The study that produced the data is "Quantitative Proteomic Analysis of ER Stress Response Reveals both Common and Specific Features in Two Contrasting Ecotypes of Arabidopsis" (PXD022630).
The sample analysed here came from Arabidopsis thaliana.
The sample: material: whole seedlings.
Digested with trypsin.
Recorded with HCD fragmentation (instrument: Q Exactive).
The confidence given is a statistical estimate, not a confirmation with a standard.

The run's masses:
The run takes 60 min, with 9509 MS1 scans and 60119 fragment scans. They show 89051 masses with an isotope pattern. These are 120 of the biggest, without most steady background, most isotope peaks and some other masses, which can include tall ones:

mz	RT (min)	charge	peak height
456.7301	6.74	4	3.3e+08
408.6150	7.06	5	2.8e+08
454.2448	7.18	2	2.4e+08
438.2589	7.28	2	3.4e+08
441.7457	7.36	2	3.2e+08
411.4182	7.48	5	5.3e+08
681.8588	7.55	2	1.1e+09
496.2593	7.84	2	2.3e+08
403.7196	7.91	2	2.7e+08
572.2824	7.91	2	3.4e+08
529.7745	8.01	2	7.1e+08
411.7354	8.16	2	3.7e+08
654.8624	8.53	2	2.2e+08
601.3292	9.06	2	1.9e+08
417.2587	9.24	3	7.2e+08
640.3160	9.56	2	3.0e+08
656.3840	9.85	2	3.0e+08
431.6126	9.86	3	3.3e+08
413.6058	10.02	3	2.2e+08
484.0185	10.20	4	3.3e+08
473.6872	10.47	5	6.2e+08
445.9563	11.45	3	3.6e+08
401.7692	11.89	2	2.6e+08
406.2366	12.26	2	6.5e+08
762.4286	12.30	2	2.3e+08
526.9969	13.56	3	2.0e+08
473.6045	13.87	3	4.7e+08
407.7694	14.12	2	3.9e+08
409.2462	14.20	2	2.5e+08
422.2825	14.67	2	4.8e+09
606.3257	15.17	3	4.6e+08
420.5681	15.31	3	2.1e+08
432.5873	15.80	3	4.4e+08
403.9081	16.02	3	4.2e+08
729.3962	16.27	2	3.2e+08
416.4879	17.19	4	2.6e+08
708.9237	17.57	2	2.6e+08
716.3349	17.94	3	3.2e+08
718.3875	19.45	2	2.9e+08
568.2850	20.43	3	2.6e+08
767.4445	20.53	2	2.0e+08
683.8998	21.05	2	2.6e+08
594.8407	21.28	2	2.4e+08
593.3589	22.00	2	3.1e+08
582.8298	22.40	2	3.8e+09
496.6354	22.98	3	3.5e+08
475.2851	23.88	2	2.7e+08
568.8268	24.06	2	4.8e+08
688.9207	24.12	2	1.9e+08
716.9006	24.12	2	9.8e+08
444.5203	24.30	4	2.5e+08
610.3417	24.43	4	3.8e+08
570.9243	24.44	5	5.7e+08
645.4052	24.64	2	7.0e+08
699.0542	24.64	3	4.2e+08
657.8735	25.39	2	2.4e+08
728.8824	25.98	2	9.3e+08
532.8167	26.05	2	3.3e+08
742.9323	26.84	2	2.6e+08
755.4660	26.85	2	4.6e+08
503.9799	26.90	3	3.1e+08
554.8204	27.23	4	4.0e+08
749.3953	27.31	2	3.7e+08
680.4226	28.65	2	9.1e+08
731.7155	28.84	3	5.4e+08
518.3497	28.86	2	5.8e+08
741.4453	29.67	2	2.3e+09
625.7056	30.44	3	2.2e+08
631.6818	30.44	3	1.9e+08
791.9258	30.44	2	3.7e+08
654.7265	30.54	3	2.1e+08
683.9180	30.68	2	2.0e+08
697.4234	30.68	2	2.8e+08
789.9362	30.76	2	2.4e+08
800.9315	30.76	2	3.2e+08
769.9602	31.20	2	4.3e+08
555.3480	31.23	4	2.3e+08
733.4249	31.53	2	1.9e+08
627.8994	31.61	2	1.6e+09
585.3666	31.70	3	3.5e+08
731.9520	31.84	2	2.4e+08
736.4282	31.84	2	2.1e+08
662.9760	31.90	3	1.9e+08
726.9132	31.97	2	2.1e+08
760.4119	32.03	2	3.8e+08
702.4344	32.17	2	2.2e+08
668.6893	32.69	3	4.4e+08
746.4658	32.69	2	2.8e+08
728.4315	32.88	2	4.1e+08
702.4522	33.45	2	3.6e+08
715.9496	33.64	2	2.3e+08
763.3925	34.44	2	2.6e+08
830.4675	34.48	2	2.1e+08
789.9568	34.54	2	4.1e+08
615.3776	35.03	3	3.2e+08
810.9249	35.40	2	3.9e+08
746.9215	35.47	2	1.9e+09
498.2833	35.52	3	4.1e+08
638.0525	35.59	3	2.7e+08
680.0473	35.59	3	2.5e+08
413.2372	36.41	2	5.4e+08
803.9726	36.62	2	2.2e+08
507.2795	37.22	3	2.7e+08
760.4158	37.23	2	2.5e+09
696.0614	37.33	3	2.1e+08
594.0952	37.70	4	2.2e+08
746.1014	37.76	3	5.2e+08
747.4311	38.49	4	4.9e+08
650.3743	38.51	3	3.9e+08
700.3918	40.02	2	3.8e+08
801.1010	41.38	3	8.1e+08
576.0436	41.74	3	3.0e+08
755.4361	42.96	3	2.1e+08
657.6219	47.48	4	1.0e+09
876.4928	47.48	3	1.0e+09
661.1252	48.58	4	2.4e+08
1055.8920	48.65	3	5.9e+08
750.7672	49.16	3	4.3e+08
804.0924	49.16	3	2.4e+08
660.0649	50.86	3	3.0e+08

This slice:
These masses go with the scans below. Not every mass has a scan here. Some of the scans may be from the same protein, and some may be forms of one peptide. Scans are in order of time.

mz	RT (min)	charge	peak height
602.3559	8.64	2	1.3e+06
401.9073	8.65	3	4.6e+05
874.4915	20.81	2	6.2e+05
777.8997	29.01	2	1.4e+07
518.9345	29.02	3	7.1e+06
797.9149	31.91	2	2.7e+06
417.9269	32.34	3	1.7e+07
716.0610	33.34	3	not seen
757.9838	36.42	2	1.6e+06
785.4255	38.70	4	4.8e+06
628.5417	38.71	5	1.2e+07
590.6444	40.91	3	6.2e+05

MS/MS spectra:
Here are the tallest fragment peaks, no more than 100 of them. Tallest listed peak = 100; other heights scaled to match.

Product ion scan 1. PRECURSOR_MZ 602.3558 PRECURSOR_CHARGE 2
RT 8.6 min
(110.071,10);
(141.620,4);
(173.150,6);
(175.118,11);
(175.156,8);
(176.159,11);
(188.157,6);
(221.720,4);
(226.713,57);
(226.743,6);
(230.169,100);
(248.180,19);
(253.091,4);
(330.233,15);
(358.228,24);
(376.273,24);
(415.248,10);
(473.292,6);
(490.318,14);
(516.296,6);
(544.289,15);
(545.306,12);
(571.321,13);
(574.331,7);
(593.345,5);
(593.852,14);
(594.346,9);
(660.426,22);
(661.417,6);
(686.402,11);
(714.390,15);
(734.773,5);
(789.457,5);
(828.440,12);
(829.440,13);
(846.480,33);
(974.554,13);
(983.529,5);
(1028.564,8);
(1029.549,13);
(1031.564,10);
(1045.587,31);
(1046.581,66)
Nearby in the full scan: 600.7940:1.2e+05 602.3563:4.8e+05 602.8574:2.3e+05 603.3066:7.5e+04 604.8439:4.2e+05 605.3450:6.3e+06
Assignment: (+229.16)-QGEGLNK(+229.16)
P(correct): 99%
Source protein: hypothetical protein (AT9943_LOCUS19623, A0A7G2FBV7)
Interpreted peaks: y1 at 376.273 | y2 at 490.318 | y4 at 660.426 | y5 at 789.457 | y6 at 846.480 | b1 at 358.228 | b2 at 415.248 | b3 at 544.289 | b5 at 714.390 | b6 at 828.440 | y2-NH3 at 473.292 | y6-NH3 at 829.440 | a1 at 330.233 | a3 at 516.296 | a5 at 686.402 | prec-H2O^2 at 593.345 | prec-NH3^2 at 593.852 | whole tag at 230.169 | prec-NH3^2+i at 594.346

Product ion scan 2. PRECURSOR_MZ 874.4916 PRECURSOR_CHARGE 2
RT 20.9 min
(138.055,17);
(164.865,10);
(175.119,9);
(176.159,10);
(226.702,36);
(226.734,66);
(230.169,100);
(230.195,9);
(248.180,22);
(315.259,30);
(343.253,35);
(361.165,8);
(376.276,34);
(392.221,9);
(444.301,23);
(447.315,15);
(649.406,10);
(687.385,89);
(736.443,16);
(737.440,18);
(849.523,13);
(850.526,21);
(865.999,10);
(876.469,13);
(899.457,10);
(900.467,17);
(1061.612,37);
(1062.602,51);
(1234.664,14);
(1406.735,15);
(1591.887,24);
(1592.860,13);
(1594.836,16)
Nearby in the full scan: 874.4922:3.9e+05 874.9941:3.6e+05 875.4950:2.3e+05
Assignment: (+229.16)-ITAGDPDLSTTAK(+229.16)
P(correct): 99%
Source protein: Tryptophan synthase alpha chain (TRPA1, O22765)
Interpreted peaks: y1 at 376.276 | y2 at 447.315 | y4 at 649.406 | y5 at 736.443 | y6 at 849.523 | y8 at 1061.612 | b1 at 343.253 | b2 at 444.301 | b5 at 687.385 | b7 at 899.457 | a1 at 315.259 | int(STTA) at 361.165 | whole tag at 230.169

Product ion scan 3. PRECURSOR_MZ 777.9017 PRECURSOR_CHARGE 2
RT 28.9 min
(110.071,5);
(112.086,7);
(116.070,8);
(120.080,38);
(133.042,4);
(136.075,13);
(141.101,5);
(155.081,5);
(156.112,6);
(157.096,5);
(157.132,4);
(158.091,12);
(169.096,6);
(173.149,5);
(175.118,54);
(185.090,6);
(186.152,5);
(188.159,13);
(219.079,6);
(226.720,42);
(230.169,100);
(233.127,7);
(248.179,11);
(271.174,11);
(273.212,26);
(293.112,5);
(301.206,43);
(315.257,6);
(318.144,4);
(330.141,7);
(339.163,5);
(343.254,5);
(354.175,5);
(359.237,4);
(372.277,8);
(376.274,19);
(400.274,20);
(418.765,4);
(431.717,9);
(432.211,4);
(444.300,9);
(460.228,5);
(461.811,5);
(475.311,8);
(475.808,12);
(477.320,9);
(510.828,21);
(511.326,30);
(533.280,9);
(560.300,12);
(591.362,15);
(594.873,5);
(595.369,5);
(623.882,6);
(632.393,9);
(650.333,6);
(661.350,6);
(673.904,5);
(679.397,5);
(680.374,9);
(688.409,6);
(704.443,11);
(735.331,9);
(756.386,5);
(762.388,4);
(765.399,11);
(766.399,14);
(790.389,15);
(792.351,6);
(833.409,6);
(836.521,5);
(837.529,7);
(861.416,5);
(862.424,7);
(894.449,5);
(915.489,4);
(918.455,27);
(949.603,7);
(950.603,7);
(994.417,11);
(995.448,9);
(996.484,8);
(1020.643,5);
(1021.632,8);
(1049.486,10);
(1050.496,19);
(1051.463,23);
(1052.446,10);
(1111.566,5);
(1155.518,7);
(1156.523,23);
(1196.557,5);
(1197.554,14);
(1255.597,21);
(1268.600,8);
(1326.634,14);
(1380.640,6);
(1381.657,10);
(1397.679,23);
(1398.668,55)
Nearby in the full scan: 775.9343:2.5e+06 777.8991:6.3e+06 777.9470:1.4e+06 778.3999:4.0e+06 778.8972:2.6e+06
Assignment: (+229.16)-AVC(+57.02)TEAGMFALR
P(correct): 99%
Source protein: hypothetical protein (AT9943_LOCUS19623, A0A7G2FBV7) (or a close relative)
Interpreted peaks: y1 at 175.118 | y3 at 359.237 | y7 at 765.399 | y8 at 894.449 | y10 at 1155.518 | b1 at 301.206 | b2 at 400.274 | b3 at 560.300 | b4 at 661.350 | b5 at 790.389 | b6 at 861.416 | b7 at 918.455 | b8 at 1049.486 | b9 at 1196.557 | y1-NH3 at 158.091 | y2-NH3 at 271.174 | a1 at 273.212 | a2 at 372.277 | a5 at 762.388 | immonium R-NH3 at 112.086 | immonium F at 120.080 | immonium C(cam) at 133.042 | whole tag at 230.169

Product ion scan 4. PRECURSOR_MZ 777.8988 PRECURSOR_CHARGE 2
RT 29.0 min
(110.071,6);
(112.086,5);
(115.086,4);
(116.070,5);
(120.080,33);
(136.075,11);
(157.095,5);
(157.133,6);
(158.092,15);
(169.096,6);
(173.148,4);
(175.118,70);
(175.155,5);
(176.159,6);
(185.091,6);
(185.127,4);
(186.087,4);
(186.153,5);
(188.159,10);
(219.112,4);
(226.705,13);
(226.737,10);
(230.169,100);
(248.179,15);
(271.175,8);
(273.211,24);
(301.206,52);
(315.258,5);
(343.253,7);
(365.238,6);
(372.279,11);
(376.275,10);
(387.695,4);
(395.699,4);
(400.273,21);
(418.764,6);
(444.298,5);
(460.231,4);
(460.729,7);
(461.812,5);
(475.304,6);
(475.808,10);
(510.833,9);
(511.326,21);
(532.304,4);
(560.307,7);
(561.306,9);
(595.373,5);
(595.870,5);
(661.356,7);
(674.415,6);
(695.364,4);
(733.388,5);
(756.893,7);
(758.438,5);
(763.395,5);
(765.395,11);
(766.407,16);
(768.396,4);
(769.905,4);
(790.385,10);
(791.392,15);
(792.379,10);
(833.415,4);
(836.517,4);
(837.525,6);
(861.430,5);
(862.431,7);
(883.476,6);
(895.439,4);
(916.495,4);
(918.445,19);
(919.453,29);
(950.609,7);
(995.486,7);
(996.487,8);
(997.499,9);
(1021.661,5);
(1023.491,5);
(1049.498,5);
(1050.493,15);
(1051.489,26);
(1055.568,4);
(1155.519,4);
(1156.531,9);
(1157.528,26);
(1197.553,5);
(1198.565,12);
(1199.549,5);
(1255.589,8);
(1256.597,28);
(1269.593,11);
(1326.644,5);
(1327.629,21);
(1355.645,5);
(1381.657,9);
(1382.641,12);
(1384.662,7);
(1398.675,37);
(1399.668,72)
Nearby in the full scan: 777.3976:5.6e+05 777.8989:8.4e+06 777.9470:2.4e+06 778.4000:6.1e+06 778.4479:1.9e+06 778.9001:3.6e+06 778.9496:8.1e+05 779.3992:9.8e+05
The same precursor as scan 3 and at about the same time. Shared peaks include scan 3's b4, b5, b6, b7, b8, y1, y7 and y10.
Assignment: (+229.16)-AVC(+57.02)TEAGMFALR
P(correct): 99%
Source protein: hypothetical protein (AT9943_LOCUS19623, A0A7G2FBV7) (or a close relative)
Interpreted peaks: y1 at 175.118 | y7 at 765.395 | y9 at 995.486 | y10 at 1155.519 | b1 at 301.206 | b2 at 400.273 | b3 at 560.307 | b4 at 661.356 | b5 at 790.385 | b6 at 861.430 | b7 at 918.445 | b8 at 1049.498 | y1-NH3 at 158.092 | y2-NH3 at 271.175 | a1 at 273.211 | a2 at 372.279 | a3 at 532.304 | immonium R-NH3 at 112.086 | immonium F at 120.080 | whole tag at 230.169

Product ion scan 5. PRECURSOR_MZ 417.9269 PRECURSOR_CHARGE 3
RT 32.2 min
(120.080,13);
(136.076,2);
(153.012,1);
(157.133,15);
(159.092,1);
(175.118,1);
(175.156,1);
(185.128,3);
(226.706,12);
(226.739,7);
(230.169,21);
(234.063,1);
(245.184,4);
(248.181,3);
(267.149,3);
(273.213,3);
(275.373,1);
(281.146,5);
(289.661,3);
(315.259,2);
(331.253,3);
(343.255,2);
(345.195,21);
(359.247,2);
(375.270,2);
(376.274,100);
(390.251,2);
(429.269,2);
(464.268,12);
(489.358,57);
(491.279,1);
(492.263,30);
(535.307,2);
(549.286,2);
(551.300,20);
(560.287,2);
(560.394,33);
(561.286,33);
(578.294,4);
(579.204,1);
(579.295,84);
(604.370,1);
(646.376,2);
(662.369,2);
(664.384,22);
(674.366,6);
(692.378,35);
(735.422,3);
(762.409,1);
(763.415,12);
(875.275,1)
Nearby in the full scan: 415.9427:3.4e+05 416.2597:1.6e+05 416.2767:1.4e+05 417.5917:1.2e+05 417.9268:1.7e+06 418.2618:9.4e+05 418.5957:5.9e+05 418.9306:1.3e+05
Assignment: (+229.16)-DFSLALK(+229.16)
P(correct): 99%
Source protein: Oxygen-evolving enhancer protein 3-2, chloroplastic (PSBQ2, Q41932)
Interpreted peaks: y1 at 376.274 | y2 at 489.358 | y2^2 at 245.184 | y3 at 560.394 | b1 at 345.195 | b2 at 492.263 | b3 at 579.295 | b4 at 692.378 | b5 at 763.415 | y1-NH3 at 359.247 | b3-H2O at 561.286 | b4-H2O at 674.366 | a2 at 464.268 | a3 at 551.300 | a4 at 664.384 | a5 at 735.422 | int(LA-CO) at 157.133 | int(LA) at 185.128 | immonium F at 120.080 | whole tag at 230.169

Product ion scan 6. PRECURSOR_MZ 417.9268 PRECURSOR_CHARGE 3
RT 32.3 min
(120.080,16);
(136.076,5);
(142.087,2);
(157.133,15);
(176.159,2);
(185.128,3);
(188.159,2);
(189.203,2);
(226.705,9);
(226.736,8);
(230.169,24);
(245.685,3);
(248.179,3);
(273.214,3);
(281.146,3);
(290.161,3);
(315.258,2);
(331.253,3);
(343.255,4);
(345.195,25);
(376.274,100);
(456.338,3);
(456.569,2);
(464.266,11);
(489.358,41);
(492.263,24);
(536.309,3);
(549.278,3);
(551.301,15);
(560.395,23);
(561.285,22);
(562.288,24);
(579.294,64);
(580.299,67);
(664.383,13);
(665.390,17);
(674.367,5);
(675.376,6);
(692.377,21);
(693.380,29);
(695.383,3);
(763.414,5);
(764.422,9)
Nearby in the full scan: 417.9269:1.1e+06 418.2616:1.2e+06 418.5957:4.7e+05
Same precursor as scan 5 and at about the same time. Shared peaks include scan 5's b1, b2, b3, b4, b5, y1, y2 and y3.
Assignment: (+229.16)-DFSLALK(+229.16)
P(correct): 99%
Source protein: Oxygen-evolving enhancer protein 3-2, chloroplastic (PSBQ2, Q41932)
Interpreted peaks: y1 at 376.274 | y2 at 489.358 | y3 at 560.395 | b1 at 345.195 | b2 at 492.263 | b3 at 579.294 | b4 at 692.377 | b5 at 763.414 | b3-H2O at 561.285 | b4-H2O at 674.367 | a2 at 464.266 | a3 at 551.301 | a4 at 664.383 | int(LA-CO) at 157.133 | int(LA) at 185.128 | immonium F at 120.080 | whole tag at 230.169

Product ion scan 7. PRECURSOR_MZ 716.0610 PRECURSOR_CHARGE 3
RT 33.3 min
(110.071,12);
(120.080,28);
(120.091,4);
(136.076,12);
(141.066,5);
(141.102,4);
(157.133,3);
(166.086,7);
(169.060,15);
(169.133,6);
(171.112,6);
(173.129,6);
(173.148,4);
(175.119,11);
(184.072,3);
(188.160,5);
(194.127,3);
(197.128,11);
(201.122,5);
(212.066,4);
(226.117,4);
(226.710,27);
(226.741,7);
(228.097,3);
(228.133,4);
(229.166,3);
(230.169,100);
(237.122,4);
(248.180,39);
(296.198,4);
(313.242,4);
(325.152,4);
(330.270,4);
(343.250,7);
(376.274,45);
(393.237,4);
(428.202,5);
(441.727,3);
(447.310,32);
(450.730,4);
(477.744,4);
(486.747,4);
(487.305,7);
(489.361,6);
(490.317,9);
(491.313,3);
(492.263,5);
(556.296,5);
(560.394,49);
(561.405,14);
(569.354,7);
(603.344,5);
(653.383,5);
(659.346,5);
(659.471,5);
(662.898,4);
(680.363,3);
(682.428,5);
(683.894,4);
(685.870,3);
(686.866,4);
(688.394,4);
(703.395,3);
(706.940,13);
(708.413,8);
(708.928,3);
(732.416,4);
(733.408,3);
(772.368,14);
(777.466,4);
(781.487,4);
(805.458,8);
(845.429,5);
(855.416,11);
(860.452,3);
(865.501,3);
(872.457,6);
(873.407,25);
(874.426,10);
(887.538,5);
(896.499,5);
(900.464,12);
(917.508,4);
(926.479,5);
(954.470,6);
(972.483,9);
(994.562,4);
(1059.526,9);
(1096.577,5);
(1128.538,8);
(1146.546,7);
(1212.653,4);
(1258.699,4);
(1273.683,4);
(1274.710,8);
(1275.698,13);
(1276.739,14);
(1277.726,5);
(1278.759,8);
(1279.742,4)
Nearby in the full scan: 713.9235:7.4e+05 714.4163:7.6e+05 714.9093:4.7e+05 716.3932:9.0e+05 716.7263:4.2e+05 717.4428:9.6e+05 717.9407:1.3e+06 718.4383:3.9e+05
Assignment: (+229.16)-YYSETVSSLNNVLAK(+229.16)
P(correct): 99%
Source protein: Oxygen-evolving enhancer protein 3-2, chloroplastic (PSBQ2, Q41932)
Interpreted peaks: y1 at 376.274 | y2 at 447.310 | y3 at 560.394 | y4 at 659.471 | y6 at 887.538 | b1 at 393.237 | b2 at 556.296 | b4 at 772.368 | b5 at 873.407 | b6 at 972.483 | b7 at 1059.526 | b8 at 1146.546 | b5-H2O at 855.416 | b6-H2O at 954.470 | b8-H2O at 1128.538 | a5 at 845.429 | immonium Y at 136.076 | whole tag at 230.169 | y3+i at 561.405

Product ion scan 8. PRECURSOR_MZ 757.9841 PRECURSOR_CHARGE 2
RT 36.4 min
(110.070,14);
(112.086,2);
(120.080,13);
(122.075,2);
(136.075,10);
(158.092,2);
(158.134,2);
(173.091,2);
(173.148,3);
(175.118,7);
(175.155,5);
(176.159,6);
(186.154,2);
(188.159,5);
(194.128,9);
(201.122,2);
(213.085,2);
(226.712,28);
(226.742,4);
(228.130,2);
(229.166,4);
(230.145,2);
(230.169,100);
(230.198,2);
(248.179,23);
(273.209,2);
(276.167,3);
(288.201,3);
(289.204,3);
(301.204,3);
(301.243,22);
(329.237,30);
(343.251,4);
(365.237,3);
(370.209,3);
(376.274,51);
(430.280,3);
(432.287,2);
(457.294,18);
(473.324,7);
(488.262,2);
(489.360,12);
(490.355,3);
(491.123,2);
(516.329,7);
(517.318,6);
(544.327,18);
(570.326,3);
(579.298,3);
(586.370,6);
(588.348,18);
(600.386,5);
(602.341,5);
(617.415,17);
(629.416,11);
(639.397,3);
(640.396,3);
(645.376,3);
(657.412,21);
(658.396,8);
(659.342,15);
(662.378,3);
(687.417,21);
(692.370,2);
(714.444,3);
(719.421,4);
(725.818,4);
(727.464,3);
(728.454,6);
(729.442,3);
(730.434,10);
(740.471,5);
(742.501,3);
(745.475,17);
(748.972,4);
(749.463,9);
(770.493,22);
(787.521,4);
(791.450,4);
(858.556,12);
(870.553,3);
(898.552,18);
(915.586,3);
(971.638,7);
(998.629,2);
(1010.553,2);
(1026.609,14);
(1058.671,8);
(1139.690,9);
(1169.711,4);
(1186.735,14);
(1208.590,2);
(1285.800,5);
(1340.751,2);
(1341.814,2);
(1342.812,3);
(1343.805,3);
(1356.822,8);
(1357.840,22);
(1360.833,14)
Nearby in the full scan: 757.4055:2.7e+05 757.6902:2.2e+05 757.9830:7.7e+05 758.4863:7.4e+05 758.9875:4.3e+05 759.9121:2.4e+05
Assignment: (+229.16)-VQSLLQQIK(+229.16)
P(correct): 99%
Source protein: Tryptophan synthase alpha chain (TRPA1, O22765)
Interpreted peaks: y1 at 376.274 | y2 at 489.360 | y3 at 617.415 | y4 at 745.475 | y5 at 858.556 | y6 at 971.638 | y7 at 1058.671 | y8 at 1186.735 | b1 at 329.237 | b2 at 457.294 | b3 at 544.327 | b4 at 657.412 | b5 at 770.493 | b6 at 898.552 | b7 at 1026.609 | b8 at 1139.690 | y3-NH3 at 600.386 | y4-H2O at 727.464 | y8-NH3 at 1169.711 | b4-H2O at 639.397 | a1 at 301.243 | a3 at 516.329 | a4 at 629.416 | a5 at 742.501 | a6 at 870.553 | prec-H2O^2 at 748.972 | prec-NH3^2 at 749.463 | int(SL) at 201.122 | int(LQQ) at 370.209 | whole tag at 230.169 | y2+i at 490.355

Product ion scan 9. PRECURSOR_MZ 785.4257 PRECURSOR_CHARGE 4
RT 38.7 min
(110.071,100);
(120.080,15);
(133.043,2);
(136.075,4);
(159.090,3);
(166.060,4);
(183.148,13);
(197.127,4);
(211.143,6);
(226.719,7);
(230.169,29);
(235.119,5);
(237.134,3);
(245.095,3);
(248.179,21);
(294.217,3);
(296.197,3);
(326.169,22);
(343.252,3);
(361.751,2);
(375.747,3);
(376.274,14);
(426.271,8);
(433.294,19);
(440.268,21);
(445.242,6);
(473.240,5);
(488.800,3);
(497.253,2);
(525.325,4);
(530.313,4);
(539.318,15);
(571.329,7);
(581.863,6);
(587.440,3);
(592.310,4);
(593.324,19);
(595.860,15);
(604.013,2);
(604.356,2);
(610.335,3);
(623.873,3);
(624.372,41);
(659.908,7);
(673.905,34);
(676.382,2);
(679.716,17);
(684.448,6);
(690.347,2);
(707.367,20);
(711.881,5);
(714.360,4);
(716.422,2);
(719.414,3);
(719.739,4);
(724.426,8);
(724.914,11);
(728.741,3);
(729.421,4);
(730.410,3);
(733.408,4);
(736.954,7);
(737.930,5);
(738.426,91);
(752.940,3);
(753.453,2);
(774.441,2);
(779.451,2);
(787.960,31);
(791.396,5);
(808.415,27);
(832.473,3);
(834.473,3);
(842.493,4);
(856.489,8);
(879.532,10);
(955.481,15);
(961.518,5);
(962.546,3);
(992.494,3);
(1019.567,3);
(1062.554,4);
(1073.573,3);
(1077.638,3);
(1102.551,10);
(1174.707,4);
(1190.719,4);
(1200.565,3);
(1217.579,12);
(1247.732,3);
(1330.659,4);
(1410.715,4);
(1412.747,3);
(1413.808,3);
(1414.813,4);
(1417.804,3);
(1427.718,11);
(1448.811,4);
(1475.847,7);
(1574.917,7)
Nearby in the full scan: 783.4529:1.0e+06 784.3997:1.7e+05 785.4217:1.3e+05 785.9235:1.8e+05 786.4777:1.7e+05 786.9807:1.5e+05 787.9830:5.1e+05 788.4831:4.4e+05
Assignment: (+229.16)-K(+229.16)YEPTIGVEVHPLDFFTNC(+57.02)GK(+229.16)
P(correct): 99%
Source protein: hypothetical protein (AT9943_LOCUS19623, A0A7G2FBV7) (or a close relative)
Interpreted peaks: y1 at 376.274 | y2 at 433.294 | y3 at 593.324 | y4 at 707.367 | y5 at 808.415 | y6 at 955.481 | y7 at 1102.551 | y8 at 1217.579 | y9 at 1330.659 | y10 at 1427.718 | y10^2 at 714.360 | b1^2 at 294.217 | b2^2 at 375.747 | b3 at 879.532 | b3^2 at 440.268 | b4^2 at 488.800 | b5 at 1077.638 | b5^2 at 539.318 | b6 at 1190.719 | b6^2 at 595.860 | b7 at 1247.732 | b7^2 at 624.372 | b8^2 at 673.905 | b9 at 1475.847 | b9^2 at 738.426 | b10 at 1574.917 | b10^2 at 787.960 | b11^2 at 856.489 | b11^3 at 571.329 | b14^3 at 679.716 | b15^3 at 728.741 | y4-NH3 at 690.347 | y5-NH3 at 791.396 | b5-H2O^2 at 530.313 | b9-H2O^2 at 729.421 | b10-NH3^2 at 779.451 | int(PL-CO) at 183.148 | int(PL) at 211.143 | int(HP) at 235.119 | int(VH) at 237.134 | int(PLD) at 326.169 | int(PLDF) at 473.240 | immonium H at 110.071 | immonium F at 120.080 | immonium C(cam) at 133.043 | immonium Y at 136.075 | whole tag at 230.169

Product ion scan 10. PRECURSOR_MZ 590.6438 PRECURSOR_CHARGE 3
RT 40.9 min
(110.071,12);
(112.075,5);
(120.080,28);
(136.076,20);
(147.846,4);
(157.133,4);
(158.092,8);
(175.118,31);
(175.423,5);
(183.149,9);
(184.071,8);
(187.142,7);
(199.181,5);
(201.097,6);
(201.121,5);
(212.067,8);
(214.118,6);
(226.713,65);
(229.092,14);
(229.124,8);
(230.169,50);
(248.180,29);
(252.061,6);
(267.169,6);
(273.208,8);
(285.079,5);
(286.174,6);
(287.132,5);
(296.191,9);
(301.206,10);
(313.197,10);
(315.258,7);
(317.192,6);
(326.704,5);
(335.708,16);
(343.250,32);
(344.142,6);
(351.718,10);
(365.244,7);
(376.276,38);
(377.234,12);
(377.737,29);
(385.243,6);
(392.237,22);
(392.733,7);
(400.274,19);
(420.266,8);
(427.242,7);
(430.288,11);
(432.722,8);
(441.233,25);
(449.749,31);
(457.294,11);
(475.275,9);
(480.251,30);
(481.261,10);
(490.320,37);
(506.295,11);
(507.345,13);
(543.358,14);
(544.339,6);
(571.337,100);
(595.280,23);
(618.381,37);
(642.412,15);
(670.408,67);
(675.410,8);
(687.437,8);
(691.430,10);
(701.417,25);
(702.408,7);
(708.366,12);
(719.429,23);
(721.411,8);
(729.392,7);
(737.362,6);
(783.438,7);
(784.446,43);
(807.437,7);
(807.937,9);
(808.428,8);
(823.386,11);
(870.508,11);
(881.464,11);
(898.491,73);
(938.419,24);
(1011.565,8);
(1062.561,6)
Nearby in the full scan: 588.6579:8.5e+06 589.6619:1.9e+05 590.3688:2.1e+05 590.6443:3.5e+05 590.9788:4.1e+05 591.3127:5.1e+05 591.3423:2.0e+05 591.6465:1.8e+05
Assignment: (+229.16)-LFQTIDN(+0.98)LDYAAR
P(correct): 99%
Source protein: Oxygen-evolving enhancer protein 3-2, chloroplastic (PSBQ2, Q41932)
Interpreted peaks: y1 at 175.118 | y3 at 317.192 | y4 at 480.251 | y5 at 595.280 | y6 at 708.366 | y7 at 823.386 | y8 at 938.419 | b1 at 343.250 | b2 at 490.320 | b3 at 618.381 | b4 at 719.429 | b7 at 1062.561 | y1-NH3 at 158.092 | y2-NH3 at 229.124 | b4-H2O at 701.417 | b4-NH3 at 702.408 | a1 at 315.258 | a4 at 691.430 | int(IDN(+0.98)) at 344.142 | immonium F at 120.080 | immonium Y at 136.076 | whole tag at 230.169 | y4+i at 481.261

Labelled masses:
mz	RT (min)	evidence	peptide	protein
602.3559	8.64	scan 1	(+229.16)-QGEGLNK(+229.16)	hypothetical protein (A0A7G2FBV7)
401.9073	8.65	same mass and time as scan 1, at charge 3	(+229.16)-QGEGLNK(+229.16)	hypothetical protein (A0A7G2FBV7)
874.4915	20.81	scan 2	(+229.16)-ITAGDPDLSTTAK(+229.16)	TRPA1
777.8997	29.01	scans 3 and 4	(+229.16)-AVC(+57.02)TEAGMFALR	hypothetical protein (A0A7G2FBV7) (or a close relative)
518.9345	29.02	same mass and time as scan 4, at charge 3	(+229.16)-AVC(+57.02)TEAGMFALR	hypothetical protein (A0A7G2FBV7) (or a close relative)
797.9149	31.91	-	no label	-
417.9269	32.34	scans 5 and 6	(+229.16)-DFSLALK(+229.16)	PSBQ2
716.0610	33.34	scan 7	(+229.16)-YYSETVSSLNNVLAK(+229.16)	PSBQ2
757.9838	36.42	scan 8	(+229.16)-VQSLLQQIK(+229.16)	TRPA1
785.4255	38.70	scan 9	(+229.16)-K(+229.16)YEPTIGVEVHPLDFFTNC(+57.02)GK(+229.16)	hypothetical protein (A0A7G2FBV7) (or a close relative)
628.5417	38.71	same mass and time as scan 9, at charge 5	(+229.16)-K(+229.16)YEPTIGVEVHPLDFFTNC(+57.02)GK(+229.16)	hypothetical protein (A0A7G2FBV7) (or a close relative)
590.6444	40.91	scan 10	(+229.16)-LFQTIDN(+0.98)LDYAAR	PSBQ2

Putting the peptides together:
- Scans 1, 3, 4 and 9: 3 peptides of hypothetical protein (AT9943_LOCUS19623, A0A7G2FBV7). These scans cover residues 28-34, 353-364 and 440-460 of its 620 residues. 2 of the peptides could also come from a close relative.
- Scans 2 and 8: 2 peptides of Tryptophan synthase alpha chain (TRPA1, O22765). These scans cover residues 32-44 and 201-209 of its 275 residues.
- Scans 5, 6, 7 and 10: 3 peptides of Oxygen-evolving enhancer protein 3-2, chloroplastic (PSBQ2, Q41932). These scans cover residues 110-116, 192-204 and 214-228 of its 230 residues.